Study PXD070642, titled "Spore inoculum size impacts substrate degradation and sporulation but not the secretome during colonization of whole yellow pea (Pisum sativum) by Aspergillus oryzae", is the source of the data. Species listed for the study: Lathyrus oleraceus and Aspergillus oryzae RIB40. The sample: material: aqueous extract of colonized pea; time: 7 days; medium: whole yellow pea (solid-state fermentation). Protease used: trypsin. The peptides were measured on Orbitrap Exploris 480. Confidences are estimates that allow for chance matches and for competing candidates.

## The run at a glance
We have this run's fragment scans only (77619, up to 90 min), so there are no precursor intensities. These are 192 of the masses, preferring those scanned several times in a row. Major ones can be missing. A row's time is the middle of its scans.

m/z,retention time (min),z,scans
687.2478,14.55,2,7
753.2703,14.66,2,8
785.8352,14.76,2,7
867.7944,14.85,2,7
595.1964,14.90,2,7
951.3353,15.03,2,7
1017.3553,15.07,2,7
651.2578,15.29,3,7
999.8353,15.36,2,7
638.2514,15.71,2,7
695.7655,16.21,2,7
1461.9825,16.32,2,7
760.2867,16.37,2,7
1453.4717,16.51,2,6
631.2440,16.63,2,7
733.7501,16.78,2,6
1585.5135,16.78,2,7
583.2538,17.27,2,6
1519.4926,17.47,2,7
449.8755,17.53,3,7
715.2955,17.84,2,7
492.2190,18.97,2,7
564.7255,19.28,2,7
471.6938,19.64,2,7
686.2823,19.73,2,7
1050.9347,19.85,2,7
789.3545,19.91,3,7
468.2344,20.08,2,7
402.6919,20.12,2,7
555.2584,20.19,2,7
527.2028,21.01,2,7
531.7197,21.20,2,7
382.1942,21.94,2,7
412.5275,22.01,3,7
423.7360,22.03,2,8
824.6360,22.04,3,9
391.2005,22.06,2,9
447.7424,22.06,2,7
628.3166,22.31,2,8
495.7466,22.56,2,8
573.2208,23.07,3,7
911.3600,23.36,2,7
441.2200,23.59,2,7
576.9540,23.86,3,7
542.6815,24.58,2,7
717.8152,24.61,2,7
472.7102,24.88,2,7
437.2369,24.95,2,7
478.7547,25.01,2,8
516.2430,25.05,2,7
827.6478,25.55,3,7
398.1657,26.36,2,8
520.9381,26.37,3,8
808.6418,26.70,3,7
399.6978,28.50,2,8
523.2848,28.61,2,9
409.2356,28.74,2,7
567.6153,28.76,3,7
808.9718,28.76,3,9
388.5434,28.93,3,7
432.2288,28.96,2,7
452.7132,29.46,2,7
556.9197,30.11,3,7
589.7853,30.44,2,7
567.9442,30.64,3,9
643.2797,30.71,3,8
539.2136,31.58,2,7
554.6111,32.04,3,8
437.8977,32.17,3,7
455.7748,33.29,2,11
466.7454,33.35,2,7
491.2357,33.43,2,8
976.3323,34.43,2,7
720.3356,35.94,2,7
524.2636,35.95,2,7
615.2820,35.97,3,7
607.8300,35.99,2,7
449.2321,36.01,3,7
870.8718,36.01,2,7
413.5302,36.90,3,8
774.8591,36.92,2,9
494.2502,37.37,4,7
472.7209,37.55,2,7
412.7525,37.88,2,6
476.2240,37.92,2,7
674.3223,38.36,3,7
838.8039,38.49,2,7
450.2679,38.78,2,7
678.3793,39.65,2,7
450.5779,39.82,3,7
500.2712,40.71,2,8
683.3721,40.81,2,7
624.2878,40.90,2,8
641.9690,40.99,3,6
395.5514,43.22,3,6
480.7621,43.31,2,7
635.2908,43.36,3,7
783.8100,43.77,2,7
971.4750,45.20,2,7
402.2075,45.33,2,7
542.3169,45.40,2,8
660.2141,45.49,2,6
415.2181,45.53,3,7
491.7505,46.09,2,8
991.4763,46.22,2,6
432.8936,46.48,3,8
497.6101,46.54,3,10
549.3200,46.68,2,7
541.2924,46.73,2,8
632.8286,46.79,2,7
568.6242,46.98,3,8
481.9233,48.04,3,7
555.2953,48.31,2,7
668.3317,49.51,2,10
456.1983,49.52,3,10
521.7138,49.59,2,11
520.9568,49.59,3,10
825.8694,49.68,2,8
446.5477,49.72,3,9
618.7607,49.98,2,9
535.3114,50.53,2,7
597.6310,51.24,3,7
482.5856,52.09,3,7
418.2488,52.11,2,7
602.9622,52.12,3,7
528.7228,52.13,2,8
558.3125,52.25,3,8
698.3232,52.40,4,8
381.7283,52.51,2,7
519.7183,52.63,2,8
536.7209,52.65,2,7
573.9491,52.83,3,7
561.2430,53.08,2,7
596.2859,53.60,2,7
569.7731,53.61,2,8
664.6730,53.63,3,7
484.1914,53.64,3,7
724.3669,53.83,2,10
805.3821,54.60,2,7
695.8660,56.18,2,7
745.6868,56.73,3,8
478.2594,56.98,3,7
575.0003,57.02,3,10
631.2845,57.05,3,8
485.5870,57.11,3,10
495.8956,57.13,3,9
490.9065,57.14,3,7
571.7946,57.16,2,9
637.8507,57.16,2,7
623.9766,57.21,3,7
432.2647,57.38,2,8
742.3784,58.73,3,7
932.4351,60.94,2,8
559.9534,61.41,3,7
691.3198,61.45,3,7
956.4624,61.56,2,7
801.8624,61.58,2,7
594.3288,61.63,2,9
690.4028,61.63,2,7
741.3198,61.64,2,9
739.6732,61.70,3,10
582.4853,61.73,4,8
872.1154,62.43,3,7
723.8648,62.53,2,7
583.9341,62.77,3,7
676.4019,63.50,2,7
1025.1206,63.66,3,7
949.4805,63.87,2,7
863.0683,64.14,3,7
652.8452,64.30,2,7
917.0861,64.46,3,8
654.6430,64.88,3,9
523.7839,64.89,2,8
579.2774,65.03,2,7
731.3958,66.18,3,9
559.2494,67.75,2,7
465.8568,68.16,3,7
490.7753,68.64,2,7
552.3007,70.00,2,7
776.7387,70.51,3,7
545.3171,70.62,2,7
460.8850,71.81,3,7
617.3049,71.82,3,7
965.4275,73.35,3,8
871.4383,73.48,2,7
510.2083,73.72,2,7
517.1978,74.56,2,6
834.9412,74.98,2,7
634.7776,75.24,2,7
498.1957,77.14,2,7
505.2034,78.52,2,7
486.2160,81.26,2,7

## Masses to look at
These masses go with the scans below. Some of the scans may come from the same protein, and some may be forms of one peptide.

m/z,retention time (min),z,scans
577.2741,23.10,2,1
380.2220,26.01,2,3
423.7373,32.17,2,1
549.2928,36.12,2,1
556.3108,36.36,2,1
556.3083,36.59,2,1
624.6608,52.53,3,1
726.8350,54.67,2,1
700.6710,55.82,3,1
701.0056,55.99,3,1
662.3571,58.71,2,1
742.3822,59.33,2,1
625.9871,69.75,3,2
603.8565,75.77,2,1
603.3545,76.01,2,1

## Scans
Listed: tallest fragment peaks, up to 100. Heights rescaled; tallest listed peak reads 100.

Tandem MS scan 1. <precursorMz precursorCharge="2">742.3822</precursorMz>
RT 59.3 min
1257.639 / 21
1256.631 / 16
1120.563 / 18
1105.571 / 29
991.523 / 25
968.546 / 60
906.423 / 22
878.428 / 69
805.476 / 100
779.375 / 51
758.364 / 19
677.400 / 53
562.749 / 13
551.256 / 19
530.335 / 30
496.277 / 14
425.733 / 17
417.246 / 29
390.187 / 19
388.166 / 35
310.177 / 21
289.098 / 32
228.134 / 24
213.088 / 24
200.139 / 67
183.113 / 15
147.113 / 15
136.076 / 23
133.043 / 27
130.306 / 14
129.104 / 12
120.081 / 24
Call: NLC[Carbamidomethyl]QYPLVSVYK [99%]
Matched peaks: 147.113 is y1+ | 310.177 is y2+ | 496.277 is y4+ | 805.476 is y7+ | 968.546 is y8+ | 1256.631 is y10+ | 228.134 is b2+ | 388.166 is b3+ | 129.104 is y1-H2O+ | 200.139 is a2+ | 133.043 is imm C(cam) | 136.076 is imm Y | 1257.639 is y10+ isotope

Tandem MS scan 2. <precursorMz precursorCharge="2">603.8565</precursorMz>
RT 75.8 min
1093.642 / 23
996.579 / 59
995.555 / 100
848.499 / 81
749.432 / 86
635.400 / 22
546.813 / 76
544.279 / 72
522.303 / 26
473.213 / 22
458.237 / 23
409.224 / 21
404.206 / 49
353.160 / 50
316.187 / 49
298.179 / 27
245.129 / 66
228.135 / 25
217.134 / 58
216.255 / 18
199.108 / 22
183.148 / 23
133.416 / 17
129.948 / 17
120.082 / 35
Call: IPFVNIIAYR at M+1 [99%]
Matched peaks: 409.224 is y3+ | 522.303 is y4+ | 749.432 is y6+ | 848.499 is y7+ | 546.813 is y9++ | 183.148 is a2+ | 217.134 is internal PF-CO | 228.135 is internal NI | 245.129 is internal PF | 458.237 is internal PFVN | 120.082 is imm F

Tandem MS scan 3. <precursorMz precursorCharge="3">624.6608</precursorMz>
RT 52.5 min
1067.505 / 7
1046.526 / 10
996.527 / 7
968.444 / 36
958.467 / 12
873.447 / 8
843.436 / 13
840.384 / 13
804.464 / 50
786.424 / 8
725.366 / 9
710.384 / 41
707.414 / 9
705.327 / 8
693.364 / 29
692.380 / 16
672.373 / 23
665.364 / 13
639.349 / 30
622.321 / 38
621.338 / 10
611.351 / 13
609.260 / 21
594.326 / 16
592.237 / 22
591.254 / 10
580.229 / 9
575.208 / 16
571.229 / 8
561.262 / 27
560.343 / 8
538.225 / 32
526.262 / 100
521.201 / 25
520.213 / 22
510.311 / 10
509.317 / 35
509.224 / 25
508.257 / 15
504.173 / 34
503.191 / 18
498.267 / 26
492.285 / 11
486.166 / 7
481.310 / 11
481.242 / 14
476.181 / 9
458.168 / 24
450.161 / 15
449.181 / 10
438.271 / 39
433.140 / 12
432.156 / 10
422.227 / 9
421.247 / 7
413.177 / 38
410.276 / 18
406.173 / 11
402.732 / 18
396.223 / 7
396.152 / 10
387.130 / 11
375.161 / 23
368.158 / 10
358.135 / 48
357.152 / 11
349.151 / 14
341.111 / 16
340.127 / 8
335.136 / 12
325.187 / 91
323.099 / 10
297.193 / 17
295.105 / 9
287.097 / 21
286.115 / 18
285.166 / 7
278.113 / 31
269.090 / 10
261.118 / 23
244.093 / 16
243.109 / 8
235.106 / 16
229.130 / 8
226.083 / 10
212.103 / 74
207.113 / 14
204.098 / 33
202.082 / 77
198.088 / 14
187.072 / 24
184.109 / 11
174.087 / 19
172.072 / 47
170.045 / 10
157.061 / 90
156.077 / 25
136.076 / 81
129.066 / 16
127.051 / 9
Call: RQPVEDDQVPFSGLGVK at M+1 [70%]
Matched peaks: 560.343 is y6+ | 707.414 is y7+ | 804.464 is y8+ | 402.732 is y8++ | 285.166 is b2+ | 725.366 is b6+ | 840.384 is b7+ | 968.444 is b8+ | 1067.505 is b9+ | 622.321 is y12-H2O++

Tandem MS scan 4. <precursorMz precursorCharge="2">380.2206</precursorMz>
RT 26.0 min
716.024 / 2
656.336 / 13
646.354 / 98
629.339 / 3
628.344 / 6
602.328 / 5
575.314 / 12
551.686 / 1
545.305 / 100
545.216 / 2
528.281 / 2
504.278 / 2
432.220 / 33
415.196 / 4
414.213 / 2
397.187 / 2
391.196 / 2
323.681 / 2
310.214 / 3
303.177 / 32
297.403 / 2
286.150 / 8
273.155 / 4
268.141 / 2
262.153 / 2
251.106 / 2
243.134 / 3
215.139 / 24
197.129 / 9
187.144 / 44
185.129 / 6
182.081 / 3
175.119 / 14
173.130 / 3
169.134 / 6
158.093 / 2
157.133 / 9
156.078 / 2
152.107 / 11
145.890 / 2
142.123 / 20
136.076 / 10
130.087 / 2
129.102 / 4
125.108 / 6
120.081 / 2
Call: LAALESR [99%]
Matched peaks: 175.119 is y1+ | 262.153 is y2+ | 391.196 is y3+ | 504.278 is y4+ | 575.314 is y5+ | 646.354 is y6+ | 323.681 is y6++ | 185.129 is b2+ | 158.093 is y1-NH3+ | 628.344 is y6-H2O+ | 157.133 is a2+

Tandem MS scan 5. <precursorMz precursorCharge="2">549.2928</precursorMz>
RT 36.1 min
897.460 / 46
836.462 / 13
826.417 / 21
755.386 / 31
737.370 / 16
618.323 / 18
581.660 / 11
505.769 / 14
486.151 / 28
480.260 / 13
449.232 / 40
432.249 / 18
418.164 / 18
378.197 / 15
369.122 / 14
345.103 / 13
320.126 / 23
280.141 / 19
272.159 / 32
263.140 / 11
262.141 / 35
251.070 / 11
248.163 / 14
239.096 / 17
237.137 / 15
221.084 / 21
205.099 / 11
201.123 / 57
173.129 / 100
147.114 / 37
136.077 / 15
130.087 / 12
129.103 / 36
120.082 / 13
Call: SLAAHWAVDK [99%]
Matched peaks: 147.114 is y1+ | 262.141 is y2+ | 432.249 is y4+ | 618.323 is y5+ | 755.386 is y6+ | 378.197 is y6++ | 826.417 is y7+ | 897.460 is y8+ | 449.232 is y8++ | 505.769 is y9++ | 201.123 is b2+ | 272.159 is b3+ | 480.260 is b5+ | 737.370 is b7+ | 129.103 is y1-H2O+ | 130.087 is y1-NH3+ | 173.129 is a2+ | 280.141 is internal AAH

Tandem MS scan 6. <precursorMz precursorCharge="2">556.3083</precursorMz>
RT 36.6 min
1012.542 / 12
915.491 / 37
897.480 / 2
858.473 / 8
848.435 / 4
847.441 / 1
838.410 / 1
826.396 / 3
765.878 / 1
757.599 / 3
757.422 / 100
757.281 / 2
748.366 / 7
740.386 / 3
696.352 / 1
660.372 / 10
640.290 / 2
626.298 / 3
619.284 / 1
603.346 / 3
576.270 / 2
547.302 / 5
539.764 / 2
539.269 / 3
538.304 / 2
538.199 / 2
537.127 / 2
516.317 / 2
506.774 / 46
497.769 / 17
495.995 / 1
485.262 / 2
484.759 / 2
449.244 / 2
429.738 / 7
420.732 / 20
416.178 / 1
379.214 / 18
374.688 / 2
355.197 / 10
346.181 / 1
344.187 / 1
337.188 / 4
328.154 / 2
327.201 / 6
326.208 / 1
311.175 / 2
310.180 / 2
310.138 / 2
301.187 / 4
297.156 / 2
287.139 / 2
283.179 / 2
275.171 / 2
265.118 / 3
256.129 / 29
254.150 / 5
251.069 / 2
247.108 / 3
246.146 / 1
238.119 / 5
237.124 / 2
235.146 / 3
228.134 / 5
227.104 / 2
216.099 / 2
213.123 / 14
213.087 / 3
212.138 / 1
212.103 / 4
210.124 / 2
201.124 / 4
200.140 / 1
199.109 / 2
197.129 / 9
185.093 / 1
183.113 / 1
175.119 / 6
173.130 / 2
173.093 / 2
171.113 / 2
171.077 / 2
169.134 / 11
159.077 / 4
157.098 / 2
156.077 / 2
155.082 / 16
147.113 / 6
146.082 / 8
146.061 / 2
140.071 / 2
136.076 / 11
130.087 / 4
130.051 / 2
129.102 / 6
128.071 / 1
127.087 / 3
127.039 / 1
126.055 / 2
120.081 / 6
Call: VPGTPGSELVR [99%]
Matched peaks: 175.119 is y1+ | 516.317 is y4+ | 603.346 is y5+ | 660.372 is y6+ | 757.422 is y7+ | 379.214 is y7++ | 858.473 is y8+ | 429.738 is y8++ | 915.491 is y9+ | 1012.542 is y10+ | 506.774 is y10++ | 197.129 is b2+ | 254.150 is b3+ | 355.197 is b4+ | 420.732 is y8-H2O++ | 897.480 is y9-H2O+ | 449.244 is y9-H2O++ | 497.769 is y10-H2O++ | 337.188 is b4-H2O+ | 169.134 is a2+ | 327.201 is a4+ | 547.302 is precursor-H2O++ | 127.087 is internal PG-CO | 155.082 is internal PG | 159.077 is internal GT | 171.113 is internal TP-CO | 199.109 is internal TP | 238.119 is internal PGT-H2O | 256.129 is internal PGT

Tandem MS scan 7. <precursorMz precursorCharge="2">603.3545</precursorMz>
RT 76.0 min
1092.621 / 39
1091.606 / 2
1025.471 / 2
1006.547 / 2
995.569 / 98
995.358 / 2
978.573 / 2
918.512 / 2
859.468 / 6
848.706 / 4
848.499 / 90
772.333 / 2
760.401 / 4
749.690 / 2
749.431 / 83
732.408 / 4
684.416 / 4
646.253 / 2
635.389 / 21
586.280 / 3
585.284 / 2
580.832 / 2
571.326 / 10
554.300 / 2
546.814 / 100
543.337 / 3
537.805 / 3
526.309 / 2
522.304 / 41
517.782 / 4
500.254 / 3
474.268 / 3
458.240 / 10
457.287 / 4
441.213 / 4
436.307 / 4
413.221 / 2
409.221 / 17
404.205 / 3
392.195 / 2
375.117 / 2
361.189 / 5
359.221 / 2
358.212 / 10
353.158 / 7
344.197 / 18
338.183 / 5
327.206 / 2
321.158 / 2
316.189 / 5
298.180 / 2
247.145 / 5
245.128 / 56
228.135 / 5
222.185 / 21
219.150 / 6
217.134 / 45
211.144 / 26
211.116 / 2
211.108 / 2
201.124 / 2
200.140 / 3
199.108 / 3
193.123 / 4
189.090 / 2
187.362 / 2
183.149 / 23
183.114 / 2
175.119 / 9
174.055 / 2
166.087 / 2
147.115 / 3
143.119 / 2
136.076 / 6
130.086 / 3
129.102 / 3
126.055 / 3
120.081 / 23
Call: IPFVNIIAYR [99%]
Matched peaks: 175.119 is y1+ | 338.183 is y2+ | 409.221 is y3+ | 522.304 is y4+ | 635.389 is y5+ | 749.431 is y6+ | 848.499 is y7+ | 995.569 is y8+ | 1092.621 is y9+ | 546.814 is y9++ | 211.144 is b2+ | 358.212 is b3+ | 457.287 is b4+ | 571.326 is b5+ | 321.158 is y2-NH3+ | 392.195 is y3-NH3+ | 732.408 is y6-NH3+ | 554.300 is b5-NH3+ | 183.149 is a2+ | 200.140 is internal NI-CO | 217.134 is internal PF-CO | 219.150 is internal FV-CO | 228.135 is internal NI | 245.128 is internal PF | 247.145 is internal FV | 344.197 is internal PFV | 361.189 is internal FVN | 458.240 is internal PFVN | 474.268 is internal FVNI | 120.081 is imm F | 136.076 is imm Y

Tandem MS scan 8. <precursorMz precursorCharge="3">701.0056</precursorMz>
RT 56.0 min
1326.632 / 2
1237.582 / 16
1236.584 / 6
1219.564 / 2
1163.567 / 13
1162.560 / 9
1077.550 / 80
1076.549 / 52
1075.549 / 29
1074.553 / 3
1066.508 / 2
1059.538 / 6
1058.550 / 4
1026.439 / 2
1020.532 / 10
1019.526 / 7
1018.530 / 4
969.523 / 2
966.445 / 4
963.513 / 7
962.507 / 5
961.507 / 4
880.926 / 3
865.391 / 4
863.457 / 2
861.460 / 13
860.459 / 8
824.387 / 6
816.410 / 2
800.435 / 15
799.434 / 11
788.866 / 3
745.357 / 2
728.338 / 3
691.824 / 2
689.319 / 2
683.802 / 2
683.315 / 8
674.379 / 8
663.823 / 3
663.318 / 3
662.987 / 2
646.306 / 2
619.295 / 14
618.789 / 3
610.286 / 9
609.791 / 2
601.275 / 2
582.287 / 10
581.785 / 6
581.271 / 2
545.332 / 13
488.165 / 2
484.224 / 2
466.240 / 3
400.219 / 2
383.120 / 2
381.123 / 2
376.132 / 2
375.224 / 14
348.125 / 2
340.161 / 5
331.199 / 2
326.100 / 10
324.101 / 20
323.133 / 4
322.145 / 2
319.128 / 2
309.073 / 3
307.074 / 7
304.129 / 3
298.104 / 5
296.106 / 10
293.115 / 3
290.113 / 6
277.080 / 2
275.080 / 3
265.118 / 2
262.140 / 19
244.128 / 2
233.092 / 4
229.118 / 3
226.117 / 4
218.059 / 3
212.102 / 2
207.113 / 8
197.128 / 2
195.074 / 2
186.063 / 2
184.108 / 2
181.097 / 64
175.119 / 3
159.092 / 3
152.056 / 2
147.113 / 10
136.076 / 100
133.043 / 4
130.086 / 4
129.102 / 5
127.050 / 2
Call: NPQIASYYPVTHFDYQR at M+2 [98%]
Matched peaks: 175.119 is y1+ | 466.240 is y3+ | 581.271 is y4+ | 728.338 is y5+ | 865.391 is y6+ | 966.445 is y7+ | 1162.560 is y9+ | 581.785 is y9++ | 663.318 is y10++ | 212.102 is b2+ | 340.161 is b3+ | 195.074 is b2-NH3+ | 322.145 is b3-H2O+ | 323.133 is b3-NH3+ | 184.108 is a2+ | 136.076 is imm Y | 582.287 is y9++ isotope | 663.823 is y10++ isotope | 1163.567 is y9+ isotope

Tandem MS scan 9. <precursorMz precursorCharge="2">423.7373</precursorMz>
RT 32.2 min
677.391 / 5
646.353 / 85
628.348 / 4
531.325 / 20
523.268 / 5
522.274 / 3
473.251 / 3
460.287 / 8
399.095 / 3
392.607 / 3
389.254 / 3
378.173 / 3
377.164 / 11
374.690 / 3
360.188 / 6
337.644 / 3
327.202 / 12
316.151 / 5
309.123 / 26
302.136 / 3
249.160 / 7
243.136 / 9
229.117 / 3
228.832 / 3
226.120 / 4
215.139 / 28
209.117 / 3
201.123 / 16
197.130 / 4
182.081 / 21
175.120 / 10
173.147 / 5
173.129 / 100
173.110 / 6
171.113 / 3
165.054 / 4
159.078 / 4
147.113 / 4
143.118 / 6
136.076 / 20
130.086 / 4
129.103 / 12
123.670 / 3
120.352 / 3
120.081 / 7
Call: SIDAALTR [98%]
Matched peaks: 175.120 is y1+ | 389.254 is y3+ | 460.287 is y4+ | 531.325 is y5+ | 646.353 is y6+ | 201.123 is b2+ | 316.151 is b3+ | 628.348 is y6-H2O+ | 173.129 is a2+ | 197.130 is internal LT-H2O | 215.139 is internal LT | 229.117 is internal ID

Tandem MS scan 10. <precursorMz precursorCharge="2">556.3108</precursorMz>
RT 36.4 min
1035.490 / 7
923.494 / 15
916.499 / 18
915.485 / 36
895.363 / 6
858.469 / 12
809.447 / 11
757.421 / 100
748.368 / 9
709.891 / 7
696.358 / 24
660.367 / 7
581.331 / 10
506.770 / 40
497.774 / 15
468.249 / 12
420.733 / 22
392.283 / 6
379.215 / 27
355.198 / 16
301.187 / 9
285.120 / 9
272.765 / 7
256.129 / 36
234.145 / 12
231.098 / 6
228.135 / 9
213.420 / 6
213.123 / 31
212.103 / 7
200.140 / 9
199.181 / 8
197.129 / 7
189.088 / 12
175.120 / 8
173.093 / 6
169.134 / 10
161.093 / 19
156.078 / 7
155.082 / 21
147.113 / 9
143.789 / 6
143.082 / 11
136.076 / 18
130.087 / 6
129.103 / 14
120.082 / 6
Same precursor as scan 6 and at about the same time. The peaks in common include that scan's b4+, y1+, y6+, y7+, y7++, y8+, y9+ and y10++.
Call: VPGTPGSELVR [99%]
Matched peaks: 175.120 is y1+ | 660.367 is y6+ | 757.421 is y7+ | 379.215 is y7++ | 858.469 is y8+ | 915.485 is y9+ | 506.770 is y10++ | 197.129 is b2+ | 355.198 is b4+ | 420.733 is y8-H2O++ | 497.774 is y10-H2O++ | 169.134 is a2+ | 155.082 is internal PG | 256.129 is internal PGT

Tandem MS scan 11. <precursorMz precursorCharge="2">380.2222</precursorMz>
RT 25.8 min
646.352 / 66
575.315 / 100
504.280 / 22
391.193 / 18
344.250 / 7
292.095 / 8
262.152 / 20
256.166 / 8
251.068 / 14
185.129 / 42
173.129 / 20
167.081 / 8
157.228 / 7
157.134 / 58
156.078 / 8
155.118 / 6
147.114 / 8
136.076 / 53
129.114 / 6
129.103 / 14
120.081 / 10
Same precursor as scan 4 and at about the same time. Recurring here: scan 4's b2+, y2+, y3+, y4+, y5+ and y6+.
Call: LAALESR [99%]
Matched peaks: 262.152 is y2+ | 391.193 is y3+ | 504.280 is y4+ | 575.315 is y5+ | 646.352 is y6+ | 185.129 is b2+ | 256.166 is b3+ | 157.134 is a2+ | 129.114 is imm R

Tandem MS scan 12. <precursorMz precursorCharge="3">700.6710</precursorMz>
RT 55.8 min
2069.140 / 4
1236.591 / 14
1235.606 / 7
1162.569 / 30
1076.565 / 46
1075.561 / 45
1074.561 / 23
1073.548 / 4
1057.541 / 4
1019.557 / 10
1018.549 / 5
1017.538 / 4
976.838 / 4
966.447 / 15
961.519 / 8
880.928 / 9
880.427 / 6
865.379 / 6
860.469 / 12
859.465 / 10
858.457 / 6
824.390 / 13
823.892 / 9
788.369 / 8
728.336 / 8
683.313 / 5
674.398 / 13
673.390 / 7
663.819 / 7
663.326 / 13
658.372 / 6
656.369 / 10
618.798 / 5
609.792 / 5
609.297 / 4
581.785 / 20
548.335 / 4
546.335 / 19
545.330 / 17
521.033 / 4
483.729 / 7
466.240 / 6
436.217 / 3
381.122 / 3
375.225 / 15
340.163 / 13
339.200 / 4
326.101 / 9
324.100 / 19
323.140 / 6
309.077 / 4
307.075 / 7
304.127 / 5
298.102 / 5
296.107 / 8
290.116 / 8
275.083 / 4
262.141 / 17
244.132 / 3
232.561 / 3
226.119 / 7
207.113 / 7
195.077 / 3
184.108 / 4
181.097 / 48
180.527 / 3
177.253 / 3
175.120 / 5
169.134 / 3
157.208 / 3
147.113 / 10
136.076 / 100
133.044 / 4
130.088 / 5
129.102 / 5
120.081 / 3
Call: NPQIASYYPVTHFDYQR at M+1 [99%]
Matched peaks: 175.120 is y1+ | 466.240 is y3+ | 728.336 is y5+ | 966.447 is y7+ | 483.729 is y7++ | 1162.569 is y9+ | 581.785 is y9++ | 663.326 is y10++ | 788.369 is y12++ | 823.892 is y13++ | 880.427 is y14++ | 340.163 is b3+ | 195.077 is b2-NH3+ | 323.140 is b3-NH3+ | 436.217 is b4-NH3+ | 184.108 is a2+ | 120.081 is imm F | 136.076 is imm Y | 824.390 is y13++ isotope | 880.928 is y14++ isotope

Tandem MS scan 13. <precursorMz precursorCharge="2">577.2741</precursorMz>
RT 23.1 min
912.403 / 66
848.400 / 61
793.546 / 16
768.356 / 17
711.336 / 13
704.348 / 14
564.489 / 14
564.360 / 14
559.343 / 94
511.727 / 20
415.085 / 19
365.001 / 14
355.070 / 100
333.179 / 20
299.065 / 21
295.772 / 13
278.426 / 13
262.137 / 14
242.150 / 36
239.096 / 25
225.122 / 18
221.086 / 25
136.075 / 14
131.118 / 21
Call: LQGSGGGGFAM[Oxidation]R [85%]
Matched peaks: 711.336 is y7+ | 768.356 is y8+ | 912.403 is y10+ | 242.150 is b2+ | 704.348 is y8-CH4SO+ | 848.400 is y10-CH4SO+ | 511.727 is y11-H2O++ | 225.122 is b2-NH3+

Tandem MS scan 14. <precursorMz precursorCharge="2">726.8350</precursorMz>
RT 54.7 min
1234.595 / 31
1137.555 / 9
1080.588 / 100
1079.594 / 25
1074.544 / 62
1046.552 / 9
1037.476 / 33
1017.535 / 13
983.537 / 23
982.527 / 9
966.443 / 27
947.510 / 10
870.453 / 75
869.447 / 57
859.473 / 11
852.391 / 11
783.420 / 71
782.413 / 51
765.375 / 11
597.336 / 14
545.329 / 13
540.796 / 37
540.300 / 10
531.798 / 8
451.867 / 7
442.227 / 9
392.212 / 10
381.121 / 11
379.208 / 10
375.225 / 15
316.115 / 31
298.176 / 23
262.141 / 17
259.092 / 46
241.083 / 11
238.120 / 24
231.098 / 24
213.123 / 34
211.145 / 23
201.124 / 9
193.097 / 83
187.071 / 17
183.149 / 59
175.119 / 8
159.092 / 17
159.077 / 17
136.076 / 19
Call: DAEVANSAWEGFR at M+1 [90%]
Matched peaks: 175.119 is y1+ | 379.208 is y3+ | 765.375 is y6+ | 852.391 is y7+ | 966.443 is y8+ | 1037.476 is y9+ | 187.071 is b2+ | 316.115 is b3+ | 159.077 is a2+ | 159.092 is imm W

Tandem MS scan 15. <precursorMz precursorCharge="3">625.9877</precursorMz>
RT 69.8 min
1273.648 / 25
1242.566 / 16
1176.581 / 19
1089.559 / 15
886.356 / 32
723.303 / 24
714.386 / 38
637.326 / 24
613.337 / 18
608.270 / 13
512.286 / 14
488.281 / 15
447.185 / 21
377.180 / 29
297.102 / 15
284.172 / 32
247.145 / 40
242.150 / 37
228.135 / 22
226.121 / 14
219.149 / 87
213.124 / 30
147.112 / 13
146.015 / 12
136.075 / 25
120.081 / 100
Call: FVLQDPSFDLTTLDHK [99%]
Matched peaks: 147.112 is y1+ | 284.172 is y2+ | 512.286 is y4+ | 613.337 is y5+ | 714.386 is y6+ | 1089.559 is y9+ | 1176.581 is y10+ | 1273.648 is y11+ | 637.326 is y11++ | 247.145 is b2+ | 488.281 is b4+ | 219.149 is a2+ | 242.150 is internal LQ | 447.185 is internal DPSF | 120.081 is imm F

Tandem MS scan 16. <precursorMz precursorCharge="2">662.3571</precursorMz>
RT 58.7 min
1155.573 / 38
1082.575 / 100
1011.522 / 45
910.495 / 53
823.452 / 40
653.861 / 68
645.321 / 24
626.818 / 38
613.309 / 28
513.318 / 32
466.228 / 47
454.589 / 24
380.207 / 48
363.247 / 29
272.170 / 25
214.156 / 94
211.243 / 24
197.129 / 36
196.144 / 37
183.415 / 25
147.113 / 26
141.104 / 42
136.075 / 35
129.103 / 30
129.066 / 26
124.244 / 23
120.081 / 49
Call: QIATSFYGLAPR [99%]
Matched peaks: 272.170 is y2+ | 513.318 is y5+ | 823.452 is y7+ | 910.495 is y8+ | 1011.522 is y9+ | 1082.575 is y10+ | 214.156 is a2+ | 653.861 is precursor-NH3++ | 120.081 is imm F | 136.075 is imm Y

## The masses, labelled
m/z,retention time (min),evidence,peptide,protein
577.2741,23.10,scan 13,LQGSGGGGFAM[Oxidation]R,Carboxylic ester hydrolase (Q2UH24)
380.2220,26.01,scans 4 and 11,LAALESR,Peptide hydrolase (Q2U7F5)
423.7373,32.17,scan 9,SIDAALTR,Peptide hydrolase (Q2U7F5)
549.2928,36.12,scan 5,SLAAHWAVDK,Peptide hydrolase (Q2U7F5)
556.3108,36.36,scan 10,VPGTPGSELVR,Peptide hydrolase (Q2U7F5)
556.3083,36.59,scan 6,VPGTPGSELVR,Peptide hydrolase (Q2U7F5)
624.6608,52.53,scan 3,RQPVEDDQVPFSGLGVK at M+1 (uncertain),"Peptide hydrolase (Q2U7F5), if the peptide is right"
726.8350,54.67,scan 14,DAEVANSAWEGFR at M+1,Carboxylic ester hydrolase (Q2UH24)
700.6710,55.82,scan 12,NPQIASYYPVTHFDYQR at M+1,Peptide hydrolase (Q2U7F5)
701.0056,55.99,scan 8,NPQIASYYPVTHFDYQR at M+2,Peptide hydrolase (Q2U7F5)
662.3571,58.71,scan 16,QIATSFYGLAPR,Carboxylic ester hydrolase (Q2UH24)
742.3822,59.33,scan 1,NLC[Carbamidomethyl]QYPLVSVYK,Carboxylic ester hydrolase (Q2UH24)
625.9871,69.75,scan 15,FVLQDPSFDLTTLDHK,Carboxylic ester hydrolase (Q2UH24)
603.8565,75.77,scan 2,IPFVNIIAYR at M+1,Peptide hydrolase (Q2U7F5)
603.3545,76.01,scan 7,IPFVNIIAYR,Peptide hydrolase (Q2U7F5)

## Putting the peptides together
- Scans 1, 13, 14, 15 and 16: 5 peptides of Carboxylic ester hydrolase (AO090023000615, Q2UH24). These scans cover residues 106-117, 180-191, 307-319, 369-384 and 502-513 of its 529 residues.
- Scans 2, 4, 5, 6, 7, 8, 9, 10, 11 and 12: 6 peptides of Peptide hydrolase (AO090701000860, Q2U7F5). These scans cover residues 52-62, 95-104, 151-158, 202-211 and 238-261 of its 363 residues. Scan 3 may belong here too.